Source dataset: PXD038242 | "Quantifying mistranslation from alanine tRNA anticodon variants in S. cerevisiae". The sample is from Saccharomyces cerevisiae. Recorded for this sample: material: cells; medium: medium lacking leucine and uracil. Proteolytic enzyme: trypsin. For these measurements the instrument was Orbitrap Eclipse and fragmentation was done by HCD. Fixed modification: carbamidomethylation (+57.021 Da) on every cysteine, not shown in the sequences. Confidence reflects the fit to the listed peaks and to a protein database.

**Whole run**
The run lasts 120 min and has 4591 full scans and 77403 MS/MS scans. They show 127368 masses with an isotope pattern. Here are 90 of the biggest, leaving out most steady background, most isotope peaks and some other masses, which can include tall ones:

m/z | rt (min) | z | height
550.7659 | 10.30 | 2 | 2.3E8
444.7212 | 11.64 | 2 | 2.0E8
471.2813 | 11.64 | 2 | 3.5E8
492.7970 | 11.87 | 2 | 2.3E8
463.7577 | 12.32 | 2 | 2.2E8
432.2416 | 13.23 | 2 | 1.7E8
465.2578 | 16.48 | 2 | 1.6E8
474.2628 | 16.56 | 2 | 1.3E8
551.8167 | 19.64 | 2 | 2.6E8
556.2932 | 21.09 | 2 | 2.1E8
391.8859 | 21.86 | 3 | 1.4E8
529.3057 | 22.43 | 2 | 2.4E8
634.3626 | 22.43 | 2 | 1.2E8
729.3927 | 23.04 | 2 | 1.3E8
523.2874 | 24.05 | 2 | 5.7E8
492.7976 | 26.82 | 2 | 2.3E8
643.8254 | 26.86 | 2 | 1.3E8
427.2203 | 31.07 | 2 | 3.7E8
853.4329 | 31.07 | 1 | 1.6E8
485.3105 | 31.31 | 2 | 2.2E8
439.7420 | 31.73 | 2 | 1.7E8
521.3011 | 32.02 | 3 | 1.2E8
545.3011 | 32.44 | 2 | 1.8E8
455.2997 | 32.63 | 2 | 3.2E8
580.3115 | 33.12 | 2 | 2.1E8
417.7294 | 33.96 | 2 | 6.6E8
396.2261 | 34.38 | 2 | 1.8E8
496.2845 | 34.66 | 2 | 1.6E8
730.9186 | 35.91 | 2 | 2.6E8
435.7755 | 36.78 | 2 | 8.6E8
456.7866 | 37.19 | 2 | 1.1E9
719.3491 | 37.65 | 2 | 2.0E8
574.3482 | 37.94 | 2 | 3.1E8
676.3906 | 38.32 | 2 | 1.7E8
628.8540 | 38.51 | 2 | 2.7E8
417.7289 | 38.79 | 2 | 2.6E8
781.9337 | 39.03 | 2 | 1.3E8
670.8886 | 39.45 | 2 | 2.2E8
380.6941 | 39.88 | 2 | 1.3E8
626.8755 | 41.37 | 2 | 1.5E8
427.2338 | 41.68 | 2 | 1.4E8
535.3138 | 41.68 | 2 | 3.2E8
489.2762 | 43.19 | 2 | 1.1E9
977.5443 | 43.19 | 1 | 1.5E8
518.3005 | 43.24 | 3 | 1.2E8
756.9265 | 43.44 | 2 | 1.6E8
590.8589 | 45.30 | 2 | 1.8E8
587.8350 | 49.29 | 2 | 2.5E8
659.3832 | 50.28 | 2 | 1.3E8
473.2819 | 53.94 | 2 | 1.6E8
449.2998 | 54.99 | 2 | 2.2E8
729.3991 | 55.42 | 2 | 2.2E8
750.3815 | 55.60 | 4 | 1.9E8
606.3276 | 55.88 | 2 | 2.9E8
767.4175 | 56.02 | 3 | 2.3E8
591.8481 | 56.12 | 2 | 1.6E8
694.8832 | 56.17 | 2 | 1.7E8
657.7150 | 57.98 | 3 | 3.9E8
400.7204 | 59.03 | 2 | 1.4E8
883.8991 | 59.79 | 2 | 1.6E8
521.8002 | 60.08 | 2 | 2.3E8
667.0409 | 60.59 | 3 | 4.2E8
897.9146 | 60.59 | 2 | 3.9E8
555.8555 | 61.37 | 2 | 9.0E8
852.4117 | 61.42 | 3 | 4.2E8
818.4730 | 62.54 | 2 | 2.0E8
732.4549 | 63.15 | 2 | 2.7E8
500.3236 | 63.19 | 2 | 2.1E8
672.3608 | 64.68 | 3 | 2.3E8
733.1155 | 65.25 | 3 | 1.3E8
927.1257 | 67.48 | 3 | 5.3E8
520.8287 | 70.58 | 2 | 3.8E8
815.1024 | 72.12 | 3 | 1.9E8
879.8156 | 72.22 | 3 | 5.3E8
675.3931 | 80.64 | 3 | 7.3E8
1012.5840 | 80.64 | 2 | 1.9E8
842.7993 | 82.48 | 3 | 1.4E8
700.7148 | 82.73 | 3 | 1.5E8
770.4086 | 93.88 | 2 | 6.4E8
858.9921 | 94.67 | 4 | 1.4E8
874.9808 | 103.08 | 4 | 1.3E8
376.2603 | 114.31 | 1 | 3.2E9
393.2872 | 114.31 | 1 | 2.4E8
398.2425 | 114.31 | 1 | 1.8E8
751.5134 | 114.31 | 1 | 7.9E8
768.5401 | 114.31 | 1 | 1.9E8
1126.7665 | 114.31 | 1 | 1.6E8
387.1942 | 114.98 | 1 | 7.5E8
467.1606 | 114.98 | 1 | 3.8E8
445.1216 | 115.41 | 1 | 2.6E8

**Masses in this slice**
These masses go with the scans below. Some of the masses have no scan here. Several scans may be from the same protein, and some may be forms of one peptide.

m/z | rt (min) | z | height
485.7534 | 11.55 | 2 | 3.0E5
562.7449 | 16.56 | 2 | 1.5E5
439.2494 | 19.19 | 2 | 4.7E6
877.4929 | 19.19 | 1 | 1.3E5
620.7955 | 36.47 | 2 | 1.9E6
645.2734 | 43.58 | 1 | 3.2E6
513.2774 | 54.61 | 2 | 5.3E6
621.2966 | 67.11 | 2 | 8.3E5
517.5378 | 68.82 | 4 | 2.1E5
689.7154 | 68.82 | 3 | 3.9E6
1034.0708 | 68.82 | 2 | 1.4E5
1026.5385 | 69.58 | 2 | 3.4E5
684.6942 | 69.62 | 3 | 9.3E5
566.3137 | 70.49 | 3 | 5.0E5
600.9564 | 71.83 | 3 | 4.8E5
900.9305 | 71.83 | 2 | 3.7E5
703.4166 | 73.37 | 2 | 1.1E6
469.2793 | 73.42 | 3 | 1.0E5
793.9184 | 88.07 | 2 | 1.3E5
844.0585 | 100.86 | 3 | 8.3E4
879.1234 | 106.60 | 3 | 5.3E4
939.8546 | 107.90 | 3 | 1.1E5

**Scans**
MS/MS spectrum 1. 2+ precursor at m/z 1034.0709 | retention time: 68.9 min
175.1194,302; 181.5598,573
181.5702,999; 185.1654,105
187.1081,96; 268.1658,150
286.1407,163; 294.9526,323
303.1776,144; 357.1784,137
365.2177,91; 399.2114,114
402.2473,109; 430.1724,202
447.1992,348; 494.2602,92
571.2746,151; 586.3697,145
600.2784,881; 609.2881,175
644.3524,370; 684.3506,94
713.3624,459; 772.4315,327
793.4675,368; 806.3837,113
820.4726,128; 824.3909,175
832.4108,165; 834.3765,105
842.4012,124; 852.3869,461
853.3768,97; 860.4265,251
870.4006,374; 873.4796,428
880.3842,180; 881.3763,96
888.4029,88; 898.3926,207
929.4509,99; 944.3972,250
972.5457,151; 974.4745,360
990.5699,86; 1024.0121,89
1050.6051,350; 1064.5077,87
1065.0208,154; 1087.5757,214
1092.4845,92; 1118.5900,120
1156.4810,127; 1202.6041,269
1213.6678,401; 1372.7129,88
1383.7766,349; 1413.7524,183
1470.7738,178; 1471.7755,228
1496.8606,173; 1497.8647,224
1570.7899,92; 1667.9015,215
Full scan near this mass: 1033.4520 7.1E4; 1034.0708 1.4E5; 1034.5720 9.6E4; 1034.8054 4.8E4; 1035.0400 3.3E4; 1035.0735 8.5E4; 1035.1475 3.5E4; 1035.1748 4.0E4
Labelled peaks: 175.1194 y_1; 399.2114 y_3; 793.4675 y_7; 1050.6051 y_9; 1213.6678 y_10; 1383.7766 y_11; 1496.8606 y_12; 286.1407 b_3; 571.2746 b_5; 684.3506 b_6; 713.3624 b_12-NH3++; 187.1081 a_2; 357.1784 int ADK(ac); 1497.8647 y_12 isotope
Proposed peptide: DVADK(ac)LK(ac)YSK(ac)PALLHSR - likely
From: Tryptophan--tRNA ligase, cytoplasmic (WRS1, Q12109), if the peptide is right

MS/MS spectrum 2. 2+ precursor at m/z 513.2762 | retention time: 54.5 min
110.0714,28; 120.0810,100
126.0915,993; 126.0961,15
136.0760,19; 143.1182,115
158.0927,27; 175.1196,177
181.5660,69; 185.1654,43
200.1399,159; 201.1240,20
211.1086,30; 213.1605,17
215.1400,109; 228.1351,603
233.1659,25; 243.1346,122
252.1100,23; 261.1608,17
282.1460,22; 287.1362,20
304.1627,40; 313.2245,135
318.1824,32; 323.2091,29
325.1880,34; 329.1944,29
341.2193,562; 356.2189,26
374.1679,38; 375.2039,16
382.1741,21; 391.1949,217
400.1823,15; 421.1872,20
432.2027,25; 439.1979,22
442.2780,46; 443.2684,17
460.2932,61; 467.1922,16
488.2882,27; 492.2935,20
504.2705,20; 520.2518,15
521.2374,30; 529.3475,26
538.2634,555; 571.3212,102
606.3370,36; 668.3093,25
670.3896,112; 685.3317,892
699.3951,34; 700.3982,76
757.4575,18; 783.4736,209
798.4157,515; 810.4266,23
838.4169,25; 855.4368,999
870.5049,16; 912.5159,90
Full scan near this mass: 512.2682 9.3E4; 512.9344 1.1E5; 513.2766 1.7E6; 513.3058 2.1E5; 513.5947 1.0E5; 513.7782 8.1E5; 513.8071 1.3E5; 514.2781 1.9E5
Labelled peaks: 175.1196 y_1; 304.1627 y_2; 391.1949 y_3; 538.2634 y_4; 685.3317 y_5; 798.4157 y_6; 855.4368 y_7; 228.1351 b_2; 341.2193 b_3; 488.2882 b_4; 318.1824 b_5++; 158.0927 y_1-NH3; 287.1362 y_2-NH3; 374.1679 y_3-NH3; 520.2518 y_4-H2O; 521.2374 y_4-NH3; 668.3093 y_5-NH3; 838.4169 y_7-NH3; 211.1086 b_2-NH3; 323.2091 b_3-H2O; 143.1182 a_1; 200.1399 a_2; 313.2245 a_3; 460.2932 a_4; 504.2705 parent-H2O++; 233.1659 int LF-CO; 261.1608 int LF; 382.1741 int FFS; 120.0810 imm. F; 126.0915 imm. K(ac)-NH3
Proposed peptide: K(ac)GLFFSER - near certain
From: Tryptophan--tRNA ligase, cytoplasmic (WRS1, Q12109)

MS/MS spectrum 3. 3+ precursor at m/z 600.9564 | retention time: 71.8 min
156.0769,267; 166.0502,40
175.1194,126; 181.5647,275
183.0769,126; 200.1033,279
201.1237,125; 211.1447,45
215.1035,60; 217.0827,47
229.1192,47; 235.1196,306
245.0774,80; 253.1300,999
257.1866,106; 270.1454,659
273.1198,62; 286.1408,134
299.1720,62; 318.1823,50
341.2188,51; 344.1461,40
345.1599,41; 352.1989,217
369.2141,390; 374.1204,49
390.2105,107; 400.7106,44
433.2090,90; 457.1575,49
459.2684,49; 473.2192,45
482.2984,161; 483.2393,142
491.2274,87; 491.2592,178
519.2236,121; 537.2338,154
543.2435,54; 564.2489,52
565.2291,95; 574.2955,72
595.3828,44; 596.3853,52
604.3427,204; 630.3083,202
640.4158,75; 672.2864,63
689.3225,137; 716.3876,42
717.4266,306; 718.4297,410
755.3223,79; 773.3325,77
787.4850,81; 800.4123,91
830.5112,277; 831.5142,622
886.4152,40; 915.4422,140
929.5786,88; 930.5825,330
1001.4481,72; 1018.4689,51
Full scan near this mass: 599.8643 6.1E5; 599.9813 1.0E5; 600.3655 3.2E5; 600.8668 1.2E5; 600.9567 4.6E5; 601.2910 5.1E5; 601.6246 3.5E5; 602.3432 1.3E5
Labelled peaks: 156.0769 y_1; 253.1300 y_2; 352.1989 y_3; 483.2393 y_4; 630.3083 y_5; 800.4123 y_6; 400.7106 y_6++; 915.4422 y_7; 200.1033 b_2; 299.1720 b_3; 543.2435 b_5; 672.2864 b_6; 773.3325 b_7; 886.4152 b_8; 1001.4481 b_9; 235.1196 y_2-H2O; 183.0769 b_2-NH3; 755.3223 b_7-H2O; 344.1461 int VDE; 374.1204 int DEE; 433.2090 int DK(ac)F; 564.2489 int DK(ac)FM
Proposed peptide: AQVDEETLDK(ac)FMVPH - near certain
From: Tryptophan--tRNA ligase, cytoplasmic (WRS1, Q12109)

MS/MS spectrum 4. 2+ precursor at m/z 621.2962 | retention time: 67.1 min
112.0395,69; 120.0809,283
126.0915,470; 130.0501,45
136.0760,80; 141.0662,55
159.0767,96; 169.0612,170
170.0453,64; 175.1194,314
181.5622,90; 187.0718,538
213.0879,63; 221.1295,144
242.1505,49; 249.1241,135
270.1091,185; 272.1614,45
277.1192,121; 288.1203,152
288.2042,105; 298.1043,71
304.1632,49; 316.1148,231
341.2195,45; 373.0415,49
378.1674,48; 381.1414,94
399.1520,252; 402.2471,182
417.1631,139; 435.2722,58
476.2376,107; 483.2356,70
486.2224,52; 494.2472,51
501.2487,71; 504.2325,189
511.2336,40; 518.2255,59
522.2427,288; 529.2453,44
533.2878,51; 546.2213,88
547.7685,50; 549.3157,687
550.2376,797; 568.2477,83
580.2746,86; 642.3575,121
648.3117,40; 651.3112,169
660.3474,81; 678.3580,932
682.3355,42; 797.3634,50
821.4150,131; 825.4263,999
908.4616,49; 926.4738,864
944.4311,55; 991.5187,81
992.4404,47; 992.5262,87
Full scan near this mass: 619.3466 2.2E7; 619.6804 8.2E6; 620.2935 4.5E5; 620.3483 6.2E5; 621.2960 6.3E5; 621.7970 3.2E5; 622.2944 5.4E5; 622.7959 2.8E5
Labelled peaks: 175.1194 y_1; 288.2042 y_2; 402.2471 y_3; 549.3157 y_4; 678.3580 y_5; 825.4263 y_6; 926.4738 y_7; 130.0501 b_1; 187.0718 b_2; 316.1148 b_3; 417.1631 b_4; 660.3474 y_5-H2O; 908.4616 y_7-H2O; 547.7685 y_9-H2O++; 169.0612 b_2-H2O; 298.1043 b_3-H2O; 399.1520 b_4-H2O; 546.2213 b_5-H2O; 159.0767 a_2; 288.1203 a_3; 221.1295 int TF-CO; 249.1241 int TF; 277.1192 int FE; 378.1674 int ETF; 120.0809 imm. F
Proposed peptide: (ac)-SGETFEFNIR - near certain
From: Ubiquitin carboxyl-terminal hydrolase 6 (UBP6, P43593)

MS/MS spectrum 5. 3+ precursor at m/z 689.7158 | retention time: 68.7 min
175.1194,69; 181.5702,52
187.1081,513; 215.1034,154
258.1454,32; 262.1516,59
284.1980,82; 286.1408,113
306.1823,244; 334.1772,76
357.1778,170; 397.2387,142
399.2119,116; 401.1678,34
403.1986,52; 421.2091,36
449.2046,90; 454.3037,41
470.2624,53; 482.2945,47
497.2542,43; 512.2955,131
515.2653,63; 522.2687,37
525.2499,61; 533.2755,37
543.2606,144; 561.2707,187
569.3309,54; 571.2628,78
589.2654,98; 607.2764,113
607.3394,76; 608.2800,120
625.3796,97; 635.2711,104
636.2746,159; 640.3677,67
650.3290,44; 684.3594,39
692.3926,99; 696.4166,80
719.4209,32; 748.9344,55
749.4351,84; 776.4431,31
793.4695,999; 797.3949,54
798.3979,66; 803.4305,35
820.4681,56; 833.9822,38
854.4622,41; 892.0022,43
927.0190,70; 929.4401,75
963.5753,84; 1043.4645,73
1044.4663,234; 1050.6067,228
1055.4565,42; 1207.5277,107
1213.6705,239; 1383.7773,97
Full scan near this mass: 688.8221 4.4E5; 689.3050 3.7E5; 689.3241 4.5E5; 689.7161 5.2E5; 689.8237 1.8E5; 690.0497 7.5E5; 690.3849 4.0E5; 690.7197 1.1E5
Labelled peaks: 175.1194 y_1; 262.1516 y_2; 399.2119 y_3; 512.2955 y_4; 625.3796 y_5; 696.4166 y_6; 793.4695 y_7; 397.2387 y_7++; 963.5753 y_8; 482.2945 y_8++; 1050.6067 y_9; 1213.6705 y_10; 607.3394 y_10++; 1383.7773 y_11; 692.3926 y_11++; 748.9344 y_12++; 833.9822 y_13++; 927.0190 y_15++; 215.1034 b_2; 286.1408 b_3; 401.1678 b_4; 684.3594 b_6; 854.4622 b_7; 776.4431 y_7-NH3; 187.1081 a_2; 258.1454 a_3; 284.1980 int K(ac)L; 306.1823 int K(ac)Y-CO; 334.1772 int K(ac)Y; 357.1778 int ADK(ac); 403.1986 int K(ac)YS-H2O; 421.2091 int K(ac)YS; 454.3037 int K(ac)LK(ac); 470.2624 int ADK(ac)L; 569.3309 int DK(ac)LK(ac); 749.4351 y_12++ isotope
Proposed peptide: DVADK(ac)LK(ac)YSK(ac)PALLHSR - very likely
From: Tryptophan--tRNA ligase, cytoplasmic (WRS1, Q12109)

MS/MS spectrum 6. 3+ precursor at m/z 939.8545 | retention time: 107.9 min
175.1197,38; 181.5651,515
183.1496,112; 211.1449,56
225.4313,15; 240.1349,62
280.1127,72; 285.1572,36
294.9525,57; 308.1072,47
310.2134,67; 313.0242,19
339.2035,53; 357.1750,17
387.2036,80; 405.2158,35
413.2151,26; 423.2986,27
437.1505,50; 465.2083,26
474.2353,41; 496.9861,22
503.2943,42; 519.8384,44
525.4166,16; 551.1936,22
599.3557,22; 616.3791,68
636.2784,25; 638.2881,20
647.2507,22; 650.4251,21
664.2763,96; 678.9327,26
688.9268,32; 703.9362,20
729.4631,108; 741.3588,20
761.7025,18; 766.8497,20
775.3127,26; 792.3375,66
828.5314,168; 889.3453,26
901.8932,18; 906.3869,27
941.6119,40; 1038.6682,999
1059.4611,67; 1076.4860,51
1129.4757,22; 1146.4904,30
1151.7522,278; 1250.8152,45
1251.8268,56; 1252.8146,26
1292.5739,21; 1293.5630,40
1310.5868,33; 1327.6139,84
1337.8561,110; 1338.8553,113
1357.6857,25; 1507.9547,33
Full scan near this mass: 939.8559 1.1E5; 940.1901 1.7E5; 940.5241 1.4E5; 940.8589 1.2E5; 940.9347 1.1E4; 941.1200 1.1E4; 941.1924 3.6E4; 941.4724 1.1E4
Labelled peaks: 175.1197 y_1; 503.2943 y_4; 616.3791 y_5; 729.4631 y_6; 828.5314 y_7; 941.6119 y_8; 1038.6682 y_9; 519.8384 y_9++; 1151.7522 y_10; 1250.8152 y_11; 1337.8561 y_12; 1507.9547 y_13; 308.1072 b_2; 437.1505 b_3; 551.1936 b_4; 664.2763 b_5; 792.3375 b_6; 906.3869 b_7; 1076.4860 b_8; 1310.5868 b_10; 599.3557 y_5-NH3; 647.2507 b_5-NH3; 775.3127 b_6-NH3; 889.3453 b_7-NH3; 1059.4611 b_8-NH3; 1146.4904 b_9-NH3; 1292.5739 b_10-H2O; 1293.5630 b_10-NH3; 280.1127 a_2; 636.2784 a_5; 183.1496 int LP-CO; 211.1449 int LP; 285.1572 int NK(ac); 310.2134 int VLP; 357.1750 int ENL; 387.2036 int K(ac)SF-H2O; 405.2158 int K(ac)SF; 413.2151 int QNK(ac); 423.2986 int VLPI; 650.4251 int PIVLLN; 1251.8268 y_11 isotope; 1338.8553 y_12 isotope
Proposed peptide: CFENLQNK(ac)SFK(ac)SVLPIVLLNTLR - very likely
From: Ubiquitin carboxyl-terminal hydrolase 6 (UBP6, P43593)

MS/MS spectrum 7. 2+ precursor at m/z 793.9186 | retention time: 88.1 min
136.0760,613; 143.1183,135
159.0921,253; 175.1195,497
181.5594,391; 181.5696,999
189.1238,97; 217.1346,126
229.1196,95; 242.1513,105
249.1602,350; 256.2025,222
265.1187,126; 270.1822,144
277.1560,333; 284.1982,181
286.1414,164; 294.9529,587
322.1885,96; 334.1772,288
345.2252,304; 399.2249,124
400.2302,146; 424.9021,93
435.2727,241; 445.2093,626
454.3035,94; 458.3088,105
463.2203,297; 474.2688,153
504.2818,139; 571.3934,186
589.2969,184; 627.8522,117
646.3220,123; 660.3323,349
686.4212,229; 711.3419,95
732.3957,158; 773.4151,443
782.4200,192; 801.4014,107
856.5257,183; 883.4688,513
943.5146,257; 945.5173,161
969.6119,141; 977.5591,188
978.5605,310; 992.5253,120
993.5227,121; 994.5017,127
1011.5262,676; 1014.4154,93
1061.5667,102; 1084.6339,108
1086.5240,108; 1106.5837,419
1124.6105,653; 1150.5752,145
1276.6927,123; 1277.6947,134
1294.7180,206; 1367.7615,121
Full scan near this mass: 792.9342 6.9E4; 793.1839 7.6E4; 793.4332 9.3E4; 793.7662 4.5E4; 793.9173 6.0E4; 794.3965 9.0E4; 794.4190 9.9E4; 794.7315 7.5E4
Labelled peaks: 175.1195 y_1; 435.2727 y_3; 782.4200 y_6; 883.4688 y_7; 1011.5262 y_8; 1124.6105 y_9; 1294.7180 y_10; 463.2203 b_3; 993.5227 y_8-H2O; 994.5017 y_8-NH3; 1277.6947 y_10-NH3; 445.2093 b_3-H2O; 265.1187 a_2; 136.0760 imm. Y; 143.1183 imm. K(ac)
Proposed peptide: EYK(ac)LQTFAEFLR - near certain
From: Probable transcription factor TDA9 (TDA9, Q04545)

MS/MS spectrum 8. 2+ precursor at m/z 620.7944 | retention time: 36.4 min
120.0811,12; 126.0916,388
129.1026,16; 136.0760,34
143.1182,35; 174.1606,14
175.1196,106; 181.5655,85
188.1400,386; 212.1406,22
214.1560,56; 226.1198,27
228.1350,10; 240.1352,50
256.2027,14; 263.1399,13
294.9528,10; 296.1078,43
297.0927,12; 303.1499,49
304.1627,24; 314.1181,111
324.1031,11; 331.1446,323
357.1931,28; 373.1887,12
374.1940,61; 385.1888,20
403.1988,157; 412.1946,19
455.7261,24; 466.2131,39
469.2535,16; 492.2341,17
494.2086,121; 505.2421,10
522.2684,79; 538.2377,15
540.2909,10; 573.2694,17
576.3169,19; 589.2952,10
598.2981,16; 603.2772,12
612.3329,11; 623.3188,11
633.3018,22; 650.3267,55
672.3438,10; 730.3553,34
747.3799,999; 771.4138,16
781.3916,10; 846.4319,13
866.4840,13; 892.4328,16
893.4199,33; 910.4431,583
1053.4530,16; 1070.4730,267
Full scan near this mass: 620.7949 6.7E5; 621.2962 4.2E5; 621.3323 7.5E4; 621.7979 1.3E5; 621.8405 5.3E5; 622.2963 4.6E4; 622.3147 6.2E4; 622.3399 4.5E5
Labelled peaks: 175.1196 y_1; 304.1627 y_2; 522.2684 y_4; 650.3267 y_5; 747.3799 y_6; 374.1940 y_6++; 910.4431 y_7; 455.7261 y_7++; 1070.4730 y_8; 331.1446 b_2; 494.2086 b_3; 357.1931 y_3-H2O; 505.2421 y_4-NH3; 633.3018 y_5-NH3; 730.3553 y_6-NH3; 892.4328 y_7-H2O; 893.4199 y_7-NH3; 1053.4530 y_8-NH3; 314.1181 b_2-NH3; 143.1182 a_1; 303.1499 a_2; 466.2131 a_3; 226.1198 int PQ; 296.1078 int CY-CO; 324.1031 int CY; 373.1887 int PQF; 573.2694 int PQFAE; 120.0811 imm. F; 126.0916 imm. K(ac)-NH3; 136.0760 imm. Y
Proposed peptide: K(ac)CYPQFAER - near certain
From: Ubiquitin carboxyl-terminal hydrolase 6 (UBP6, P43593)

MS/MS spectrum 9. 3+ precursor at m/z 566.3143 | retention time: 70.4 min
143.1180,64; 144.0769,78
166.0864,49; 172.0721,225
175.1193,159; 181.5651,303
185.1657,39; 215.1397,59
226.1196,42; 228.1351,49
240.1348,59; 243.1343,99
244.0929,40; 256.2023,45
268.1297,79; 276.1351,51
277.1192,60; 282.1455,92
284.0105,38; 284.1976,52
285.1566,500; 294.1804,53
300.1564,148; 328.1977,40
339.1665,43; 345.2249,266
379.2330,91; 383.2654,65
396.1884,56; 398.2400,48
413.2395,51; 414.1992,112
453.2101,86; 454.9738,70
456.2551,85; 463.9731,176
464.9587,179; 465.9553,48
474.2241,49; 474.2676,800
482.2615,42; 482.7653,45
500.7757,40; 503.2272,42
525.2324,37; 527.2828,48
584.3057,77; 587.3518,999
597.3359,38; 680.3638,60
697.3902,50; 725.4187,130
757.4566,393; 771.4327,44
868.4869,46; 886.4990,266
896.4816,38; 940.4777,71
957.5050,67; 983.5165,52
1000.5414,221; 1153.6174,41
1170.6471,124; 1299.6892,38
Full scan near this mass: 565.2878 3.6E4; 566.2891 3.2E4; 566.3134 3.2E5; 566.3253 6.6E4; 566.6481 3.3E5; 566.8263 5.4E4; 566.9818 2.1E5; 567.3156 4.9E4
Labelled peaks: 175.1193 y_1; 345.2249 y_2; 474.2676 y_3; 587.3518 y_4; 294.1804 y_4++; 757.4566 y_5; 379.2330 y_5++; 886.4990 y_6; 1000.5414 y_7; 500.7757 y_7++; 1170.6471 y_9; 1299.6892 y_10; 172.0721 b_2; 285.1566 b_3; 398.2400 b_4; 527.2828 b_5; 584.3057 b_6; 697.3902 b_7; 940.4777 b_9; 328.1977 y_2-NH3; 456.2551 y_3-H2O; 868.4869 y_6-H2O; 983.5165 y_7-NH3; 1153.6174 y_9-NH3; 268.1297 b_3-NH3; 680.3638 b_7-NH3; 144.0769 a_2; 215.1397 int LE-CO; 228.1351 int LN; 243.1343 int LE; 244.0929 int NE; 256.2023 int K(ac)I-CO; 282.1455 int EK(ac)-H2O; 284.1976 int K(ac)I; 300.1564 int EK(ac); 396.1884 int NEK(ac)-H2O; 413.2395 int EK(ac)I; 414.1992 int NEK(ac); 143.1180 imm. K(ac)
Proposed peptide: NGLLEGLNEK(ac)IEK(ac)R - very likely
From: Ubiquitin carboxyl-terminal hydrolase 6 (UBP6, P43593)

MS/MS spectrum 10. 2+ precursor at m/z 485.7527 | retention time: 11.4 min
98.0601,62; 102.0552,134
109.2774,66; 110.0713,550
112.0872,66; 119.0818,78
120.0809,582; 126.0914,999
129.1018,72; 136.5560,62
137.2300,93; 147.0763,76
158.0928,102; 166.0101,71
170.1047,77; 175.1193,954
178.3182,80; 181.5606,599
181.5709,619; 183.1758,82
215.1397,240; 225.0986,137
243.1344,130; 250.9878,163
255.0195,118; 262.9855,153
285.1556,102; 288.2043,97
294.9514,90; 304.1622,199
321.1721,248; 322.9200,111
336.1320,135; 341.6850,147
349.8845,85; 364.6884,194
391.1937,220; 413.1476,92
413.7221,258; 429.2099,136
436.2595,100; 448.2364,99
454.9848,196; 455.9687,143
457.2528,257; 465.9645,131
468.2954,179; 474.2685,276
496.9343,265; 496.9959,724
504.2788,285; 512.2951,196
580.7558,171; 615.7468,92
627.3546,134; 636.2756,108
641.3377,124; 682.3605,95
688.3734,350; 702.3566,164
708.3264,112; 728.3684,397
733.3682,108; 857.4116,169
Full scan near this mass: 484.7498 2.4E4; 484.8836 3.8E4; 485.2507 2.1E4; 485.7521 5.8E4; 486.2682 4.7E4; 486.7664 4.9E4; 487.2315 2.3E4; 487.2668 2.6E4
Labelled peaks: 175.1193 y_1; 304.1622 y_2; 391.1937 y_3; 504.2788 y_4; 641.3377 y_5; 321.1721 y_5++; 728.3684 y_6; 364.6884 y_6++; 857.4116 y_7; 429.2099 y_7++; 243.1344 b_2; 158.0928 y_1-NH3; 215.1397 a_2; 102.0552 imm. E; 110.0713 imm. H; 112.0872 imm. R-NH3
Proposed peptide: IESHLSER - near certain
From: Probable transcription factor TDA9 (TDA9, Q04545)

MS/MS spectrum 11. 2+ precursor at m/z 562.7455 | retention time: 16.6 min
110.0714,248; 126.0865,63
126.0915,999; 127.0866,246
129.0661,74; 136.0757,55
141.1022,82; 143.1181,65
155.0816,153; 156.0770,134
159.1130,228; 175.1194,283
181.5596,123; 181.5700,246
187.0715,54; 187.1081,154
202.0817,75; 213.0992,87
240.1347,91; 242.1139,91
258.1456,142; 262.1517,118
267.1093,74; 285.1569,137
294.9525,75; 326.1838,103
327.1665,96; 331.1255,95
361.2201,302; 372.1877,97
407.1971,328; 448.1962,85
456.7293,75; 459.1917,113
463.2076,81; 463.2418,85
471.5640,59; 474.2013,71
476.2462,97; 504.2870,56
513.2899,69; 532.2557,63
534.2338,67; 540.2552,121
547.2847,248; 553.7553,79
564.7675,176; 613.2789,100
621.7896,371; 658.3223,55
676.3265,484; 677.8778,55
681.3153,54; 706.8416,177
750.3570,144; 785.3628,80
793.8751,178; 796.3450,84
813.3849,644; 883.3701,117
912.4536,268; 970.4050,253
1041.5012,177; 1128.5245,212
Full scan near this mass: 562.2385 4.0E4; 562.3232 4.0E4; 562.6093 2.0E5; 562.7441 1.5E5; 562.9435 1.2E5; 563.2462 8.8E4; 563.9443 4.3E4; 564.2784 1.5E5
Labelled peaks: 156.0770 y_1; 213.0992 y_2; 326.1838 y_3; 463.2418 y_4; 681.3153 y_6; 796.3450 y_7; 883.3701 y_8; 970.4050 y_9; 534.2338 y_10++; 155.0816 b_2; 242.1139 b_3; 127.0866 a_2; 110.0714 imm. H
Proposed peptide: GPSSDSMHLGH - near certain
From: Tryptophan--tRNA ligase, cytoplasmic (WRS1, Q12109)

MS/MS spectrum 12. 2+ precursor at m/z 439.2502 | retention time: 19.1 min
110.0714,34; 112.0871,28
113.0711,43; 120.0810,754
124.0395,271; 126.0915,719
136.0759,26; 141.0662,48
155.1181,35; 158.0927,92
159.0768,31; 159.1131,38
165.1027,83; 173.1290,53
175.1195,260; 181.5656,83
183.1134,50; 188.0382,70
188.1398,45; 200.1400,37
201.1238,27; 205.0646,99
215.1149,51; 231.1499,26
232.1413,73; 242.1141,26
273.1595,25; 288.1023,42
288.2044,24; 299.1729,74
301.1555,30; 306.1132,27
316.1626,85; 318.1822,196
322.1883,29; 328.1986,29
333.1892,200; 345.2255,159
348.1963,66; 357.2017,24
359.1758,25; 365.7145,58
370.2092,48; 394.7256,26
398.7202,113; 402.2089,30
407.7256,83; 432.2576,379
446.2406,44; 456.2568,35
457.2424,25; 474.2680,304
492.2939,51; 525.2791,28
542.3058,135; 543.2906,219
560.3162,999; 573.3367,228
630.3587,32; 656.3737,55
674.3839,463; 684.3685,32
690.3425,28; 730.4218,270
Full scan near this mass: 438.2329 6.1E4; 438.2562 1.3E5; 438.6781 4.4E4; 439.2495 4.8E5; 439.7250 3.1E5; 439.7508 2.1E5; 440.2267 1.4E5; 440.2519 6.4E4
Labelled peaks: 175.1195 y_1; 232.1413 y_2; 333.1892 y_3; 432.2576 y_4; 560.3162 y_5; 730.4218 y_6; 365.7145 y_6++; 318.1822 b_2; 446.2406 b_3; 273.1595 b_4++; 158.0927 y_1-NH3; 215.1149 y_2-NH3; 316.1626 y_3-NH3; 542.3058 y_5-H2O; 543.2906 y_5-NH3; 357.2017 y_6-NH3++; 301.1555 b_2-NH3; 141.0662 int TG-H2O; 159.0768 int TG; 173.1290 int VT-CO; 183.1134 int VT-H2O; 201.1238 int VT; 299.1729 int K(ac)Q; 112.0871 imm. R-NH3; 120.0810 imm. F; 126.0915 imm. K(ac)-NH3
Proposed peptide: FK(ac)QVTGR - near certain
From: Tryptophan--tRNA ligase, cytoplasmic (WRS1, Q12109)

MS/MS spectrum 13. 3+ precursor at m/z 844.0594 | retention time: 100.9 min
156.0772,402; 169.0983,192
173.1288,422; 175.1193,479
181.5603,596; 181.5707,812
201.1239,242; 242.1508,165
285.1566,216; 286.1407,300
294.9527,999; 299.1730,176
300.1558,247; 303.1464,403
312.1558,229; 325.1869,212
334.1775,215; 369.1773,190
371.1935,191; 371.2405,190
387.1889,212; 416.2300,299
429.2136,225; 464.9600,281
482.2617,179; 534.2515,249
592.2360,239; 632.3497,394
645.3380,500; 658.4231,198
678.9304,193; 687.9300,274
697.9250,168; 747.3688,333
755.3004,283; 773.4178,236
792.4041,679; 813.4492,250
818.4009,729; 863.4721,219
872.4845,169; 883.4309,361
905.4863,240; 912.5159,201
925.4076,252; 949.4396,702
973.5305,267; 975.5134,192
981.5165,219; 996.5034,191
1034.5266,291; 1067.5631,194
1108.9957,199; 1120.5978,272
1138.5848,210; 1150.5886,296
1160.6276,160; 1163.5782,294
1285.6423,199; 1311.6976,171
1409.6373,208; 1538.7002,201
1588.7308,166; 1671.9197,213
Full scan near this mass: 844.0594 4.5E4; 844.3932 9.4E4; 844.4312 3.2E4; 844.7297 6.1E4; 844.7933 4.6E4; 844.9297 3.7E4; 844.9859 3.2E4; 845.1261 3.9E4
Labelled peaks: 156.0772 y_1; 303.1464 y_2; 416.2300 y_3; 645.3380 y_5; 792.4041 y_6; 905.4863 y_7; 1034.5266 y_8; 1163.5782 y_9; 592.2360 b_6; 755.3004 b_7; 925.4076 b_8; 1588.7308 y_13-NH3
Proposed peptide: DSQGGFYK(ac)QQDAEELFTQLFH - near certain
From: Ubiquitin carboxyl-terminal hydrolase 6 (UBP6, P43593)

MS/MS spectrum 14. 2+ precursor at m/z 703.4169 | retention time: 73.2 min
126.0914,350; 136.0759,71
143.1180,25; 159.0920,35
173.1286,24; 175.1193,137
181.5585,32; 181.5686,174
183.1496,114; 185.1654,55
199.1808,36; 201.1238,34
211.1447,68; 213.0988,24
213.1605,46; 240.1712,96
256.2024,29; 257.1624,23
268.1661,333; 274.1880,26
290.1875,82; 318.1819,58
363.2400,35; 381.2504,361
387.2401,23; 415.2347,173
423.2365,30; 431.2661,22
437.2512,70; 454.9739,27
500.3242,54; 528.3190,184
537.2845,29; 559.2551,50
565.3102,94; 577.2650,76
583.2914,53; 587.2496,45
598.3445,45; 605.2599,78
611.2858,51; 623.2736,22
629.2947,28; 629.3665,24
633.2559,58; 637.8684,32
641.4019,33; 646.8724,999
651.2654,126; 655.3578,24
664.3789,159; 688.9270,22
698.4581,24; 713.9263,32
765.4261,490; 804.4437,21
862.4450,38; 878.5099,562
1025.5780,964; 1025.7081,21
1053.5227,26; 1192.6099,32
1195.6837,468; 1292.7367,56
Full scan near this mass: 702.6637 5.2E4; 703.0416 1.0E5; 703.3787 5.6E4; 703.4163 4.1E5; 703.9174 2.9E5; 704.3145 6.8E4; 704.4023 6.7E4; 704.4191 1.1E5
Labelled peaks: 175.1193 y_1; 274.1880 y_2; 437.2512 y_3; 565.3102 y_4; 664.3789 y_5; 765.4261 y_6; 878.5099 y_7; 1025.5780 y_8; 1195.6837 y_9; 598.3445 y_9++; 1292.7367 y_10; 646.8724 y_10++; 211.1447 b_2; 381.2504 b_3; 528.3190 b_4; 641.4019 b_5; 257.1624 y_2-NH3; 637.8684 y_10-H2O++; 363.2400 b_3-H2O; 183.1496 a_2; 500.3242 a_4; 173.1286 int TV-CO; 201.1238 int TV; 240.1712 int PK(ac)-CO; 268.1661 int PK(ac); 290.1875 int K(ac)F-CO; 318.1819 int K(ac)F; 415.2347 int PK(ac)F; 431.2661 int K(ac)FL; 629.3665 int PK(ac)FLT; 126.0914 imm. K(ac)-NH3; 136.0759 imm. Y; 143.1180 imm. K(ac)
Proposed peptide: LPK(ac)FLTVQYVR - near certain
From: Ubiquitin carboxyl-terminal hydrolase 6 (UBP6, P43593)

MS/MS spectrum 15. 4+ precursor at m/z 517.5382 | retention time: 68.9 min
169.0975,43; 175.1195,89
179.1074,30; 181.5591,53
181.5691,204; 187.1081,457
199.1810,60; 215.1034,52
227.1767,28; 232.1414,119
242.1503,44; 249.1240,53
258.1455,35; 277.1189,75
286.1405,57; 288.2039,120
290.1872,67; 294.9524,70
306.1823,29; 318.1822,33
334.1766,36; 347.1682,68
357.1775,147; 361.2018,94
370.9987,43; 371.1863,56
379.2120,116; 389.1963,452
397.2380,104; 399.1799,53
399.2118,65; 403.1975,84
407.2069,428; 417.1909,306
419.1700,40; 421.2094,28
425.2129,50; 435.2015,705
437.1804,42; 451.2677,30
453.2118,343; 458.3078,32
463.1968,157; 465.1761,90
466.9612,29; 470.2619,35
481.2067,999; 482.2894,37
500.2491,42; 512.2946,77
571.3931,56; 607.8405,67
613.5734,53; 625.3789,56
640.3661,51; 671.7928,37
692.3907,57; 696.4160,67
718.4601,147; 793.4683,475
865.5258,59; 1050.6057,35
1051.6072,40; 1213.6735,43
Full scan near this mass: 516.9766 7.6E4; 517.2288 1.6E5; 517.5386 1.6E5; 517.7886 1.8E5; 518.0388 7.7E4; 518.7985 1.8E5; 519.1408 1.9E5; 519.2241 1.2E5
The same neutral mass as scan 5, at another charge and at about the same time. Shared peaks include that scan's y_5, y_6, y_7, y_7++, y_8++, y_9, y_10 and y_11++.
Labelled peaks: 175.1195 y_1; 399.2118 y_3; 512.2946 y_4; 625.3789 y_5; 696.4160 y_6; 793.4683 y_7; 397.2380 y_7++; 482.2894 y_8++; 1050.6057 y_9; 1213.6735 y_10; 692.3907 y_11++; 215.1034 b_2; 286.1405 b_3; 187.1081 a_2; 258.1455 a_3; 357.1775 int ADK(ac); 403.1975 int K(ac)YS-H2O; 421.2094 int K(ac)YS; 451.2677 int LLHS; 470.2619 int ADK(ac)L; 1051.6072 y_9 isotope
Proposed peptide: DVADK(ac)LK(ac)YSK(ac)PALLHSR - very likely
From: Tryptophan--tRNA ligase, cytoplasmic (WRS1, Q12109)

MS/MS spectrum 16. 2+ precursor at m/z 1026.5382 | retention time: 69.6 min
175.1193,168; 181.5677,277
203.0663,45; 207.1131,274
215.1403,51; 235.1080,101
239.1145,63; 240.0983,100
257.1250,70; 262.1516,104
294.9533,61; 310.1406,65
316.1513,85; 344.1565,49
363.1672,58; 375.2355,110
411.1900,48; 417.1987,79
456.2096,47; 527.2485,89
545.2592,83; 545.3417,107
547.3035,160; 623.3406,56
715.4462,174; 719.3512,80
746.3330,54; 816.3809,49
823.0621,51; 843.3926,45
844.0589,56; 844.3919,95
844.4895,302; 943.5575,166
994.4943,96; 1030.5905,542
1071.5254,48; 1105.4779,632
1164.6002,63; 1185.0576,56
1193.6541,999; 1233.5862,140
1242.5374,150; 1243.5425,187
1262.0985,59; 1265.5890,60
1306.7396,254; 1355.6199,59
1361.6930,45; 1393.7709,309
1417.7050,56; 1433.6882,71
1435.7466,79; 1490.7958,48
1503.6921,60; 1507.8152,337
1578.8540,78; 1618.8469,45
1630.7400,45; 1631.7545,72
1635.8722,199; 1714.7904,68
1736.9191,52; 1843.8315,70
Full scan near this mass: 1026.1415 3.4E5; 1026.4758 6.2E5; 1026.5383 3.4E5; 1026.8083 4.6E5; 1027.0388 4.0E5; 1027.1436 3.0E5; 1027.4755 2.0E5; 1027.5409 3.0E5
Labelled peaks: 175.1193 y_1; 262.1516 y_2; 375.2355 y_3; 545.3417 y_4; 715.4462 y_5; 844.4895 y_6; 943.5575 y_7; 1030.5905 y_8; 1193.6541 y_9; 1306.7396 y_10; 1393.7709 y_11; 1507.8152 y_12; 1578.8540 y_13; 1635.8722 y_14; 1736.9191 y_15; 203.0663 b_2; 316.1513 b_3; 417.1987 b_4; 545.2592 b_6; 746.3330 b_8; 1490.7958 y_12-NH3; 1618.8469 y_14-NH3; 456.2096 b_5-H2O; 527.2485 b_6-H2O; 215.1403 int LT; 344.1565 int TGAN
Proposed peptide: SDLTGANSIYSVEK(ac)K(ac)ISR - very likely
From: Ubiquitin carboxyl-terminal hydrolase 6 (UBP6, P43593)

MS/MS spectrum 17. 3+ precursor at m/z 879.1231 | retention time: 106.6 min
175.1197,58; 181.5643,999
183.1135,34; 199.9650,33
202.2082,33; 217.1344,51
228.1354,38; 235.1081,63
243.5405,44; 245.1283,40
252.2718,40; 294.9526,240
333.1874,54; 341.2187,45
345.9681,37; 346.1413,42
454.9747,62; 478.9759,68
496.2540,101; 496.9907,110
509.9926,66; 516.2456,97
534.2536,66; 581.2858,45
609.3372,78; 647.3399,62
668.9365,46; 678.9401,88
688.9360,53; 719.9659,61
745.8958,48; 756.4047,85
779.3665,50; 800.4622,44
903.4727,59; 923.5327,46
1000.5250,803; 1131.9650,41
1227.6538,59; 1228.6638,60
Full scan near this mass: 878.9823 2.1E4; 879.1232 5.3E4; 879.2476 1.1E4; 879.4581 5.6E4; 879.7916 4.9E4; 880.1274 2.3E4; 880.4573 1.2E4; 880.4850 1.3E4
Labelled peaks: 175.1197 y_1; 333.1874 y_3; 496.2540 y_4; 609.3372 y_5; 756.4047 y_6; 903.4727 y_7; 1000.5250 y_8; 1227.6538 y_10; 534.2536 b_4; 647.3399 b_5; 346.1413 b_3-H2O; 516.2456 b_4-H2O; 235.1081 a_2; 1228.6638 y_10 isotope
Proposed peptide: DFTK(ac)ILDLYEQGK(ac)PFFLYTGR - very likely
From: Tryptophan--tRNA ligase, cytoplasmic (WRS1, Q12109)

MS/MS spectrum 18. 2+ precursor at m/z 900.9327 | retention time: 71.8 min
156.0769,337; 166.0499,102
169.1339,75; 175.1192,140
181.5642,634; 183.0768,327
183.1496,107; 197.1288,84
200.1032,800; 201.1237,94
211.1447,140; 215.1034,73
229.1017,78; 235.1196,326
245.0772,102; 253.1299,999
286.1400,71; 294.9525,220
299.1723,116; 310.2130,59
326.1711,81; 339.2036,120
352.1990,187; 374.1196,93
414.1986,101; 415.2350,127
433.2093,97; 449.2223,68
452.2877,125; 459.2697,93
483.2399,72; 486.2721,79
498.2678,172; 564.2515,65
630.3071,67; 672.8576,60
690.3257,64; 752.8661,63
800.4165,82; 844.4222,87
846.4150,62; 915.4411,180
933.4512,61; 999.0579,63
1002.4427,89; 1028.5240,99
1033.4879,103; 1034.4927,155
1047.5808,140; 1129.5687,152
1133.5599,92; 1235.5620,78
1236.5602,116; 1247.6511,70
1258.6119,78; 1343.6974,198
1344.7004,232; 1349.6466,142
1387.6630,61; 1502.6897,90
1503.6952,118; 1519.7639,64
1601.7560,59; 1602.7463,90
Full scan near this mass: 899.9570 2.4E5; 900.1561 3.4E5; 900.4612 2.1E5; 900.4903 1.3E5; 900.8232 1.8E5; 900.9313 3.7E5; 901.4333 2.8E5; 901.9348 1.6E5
The same neutral mass as scan 3, at another charge and at about the same time. Shared peaks include scan 3's b_3, y_1, y_2, y_3, y_4, y_5, y_6 and y_7.
Labelled peaks: 156.0769 y_1; 253.1299 y_2; 352.1990 y_3; 483.2399 y_4; 630.3071 y_5; 800.4165 y_6; 915.4411 y_7; 1028.5240 y_8; 1129.5687 y_9; 1258.6119 y_10; 1387.6630 y_11; 1502.6897 y_12; 1601.7560 y_13; 200.1032 b_2; 299.1723 b_3; 414.1986 b_4; 235.1196 y_2-H2O; 449.2223 y_7-H2O++; 183.0768 b_2-NH3; 169.1339 int VP-CO; 197.1288 int VP; 215.1034 int VD; 245.0772 int DE; 286.1400 int DK(ac); 374.1196 int DEE; 433.2093 int DK(ac)F; 564.2515 int DK(ac)FM; 1503.6952 y_12 isotope; 1602.7463 y_13 isotope
Proposed peptide: AQVDEETLDK(ac)FMVPH - near certain
From: Tryptophan--tRNA ligase, cytoplasmic (WRS1, Q12109)

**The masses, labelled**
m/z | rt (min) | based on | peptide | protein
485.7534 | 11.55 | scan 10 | IESHLSER | TDA9
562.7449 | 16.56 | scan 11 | GPSSDSMHLGH | WRS1
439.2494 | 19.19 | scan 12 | FK(ac)QVTGR | WRS1
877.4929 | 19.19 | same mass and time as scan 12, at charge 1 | FK(ac)QVTGR | WRS1
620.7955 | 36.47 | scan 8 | K(ac)CYPQFAER | UBP6
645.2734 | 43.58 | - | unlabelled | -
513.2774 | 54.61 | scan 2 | K(ac)GLFFSER | WRS1
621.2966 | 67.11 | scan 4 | (ac)-SGETFEFNIR | UBP6
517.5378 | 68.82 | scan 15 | DVADK(ac)LK(ac)YSK(ac)PALLHSR | WRS1
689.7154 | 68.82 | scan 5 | DVADK(ac)LK(ac)YSK(ac)PALLHSR | WRS1
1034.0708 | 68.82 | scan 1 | DVADK(ac)LK(ac)YSK(ac)PALLHSR (uncertain) | WRS1, if the peptide is right
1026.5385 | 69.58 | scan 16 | SDLTGANSIYSVEK(ac)K(ac)ISR | UBP6
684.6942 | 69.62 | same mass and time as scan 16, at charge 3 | SDLTGANSIYSVEK(ac)K(ac)ISR | UBP6
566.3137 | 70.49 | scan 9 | NGLLEGLNEK(ac)IEK(ac)R | UBP6
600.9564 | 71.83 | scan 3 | AQVDEETLDK(ac)FMVPH | WRS1
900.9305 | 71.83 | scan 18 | AQVDEETLDK(ac)FMVPH | WRS1
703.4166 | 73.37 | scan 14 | LPK(ac)FLTVQYVR | UBP6
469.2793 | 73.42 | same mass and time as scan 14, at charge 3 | LPK(ac)FLTVQYVR | UBP6
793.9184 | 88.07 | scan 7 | EYK(ac)LQTFAEFLR | TDA9
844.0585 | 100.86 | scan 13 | DSQGGFYK(ac)QQDAEELFTQLFH | UBP6
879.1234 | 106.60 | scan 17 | DFTK(ac)ILDLYEQGK(ac)PFFLYTGR | WRS1
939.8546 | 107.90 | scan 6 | CFENLQNK(ac)SFK(ac)SVLPIVLLNTLR | UBP6

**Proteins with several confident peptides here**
- Scans 2, 3, 5, 11, 12, 15, 17 and 18: 6 peptides of Tryptophan--tRNA ligase, cytoplasmic (WRS1, Q12109). These scans cover residues 67-73, 81-120, 268-284 and 396-410 of its 432 residues. Scan 1 may belong here too.
- Scans 4, 6, 8, 9, 13, 14 and 16: 7 peptides of Ubiquitin carboxyl-terminal hydrolase 6 (UBP6, P43593). These scans cover residues 2-11, 167-219 and 274-316 of its 499 residues.
- Scans 7 and 10: 2 peptides of Probable transcription factor TDA9 (TDA9, Q04545). These scans cover residues 1148-1167 of its 1251 residues.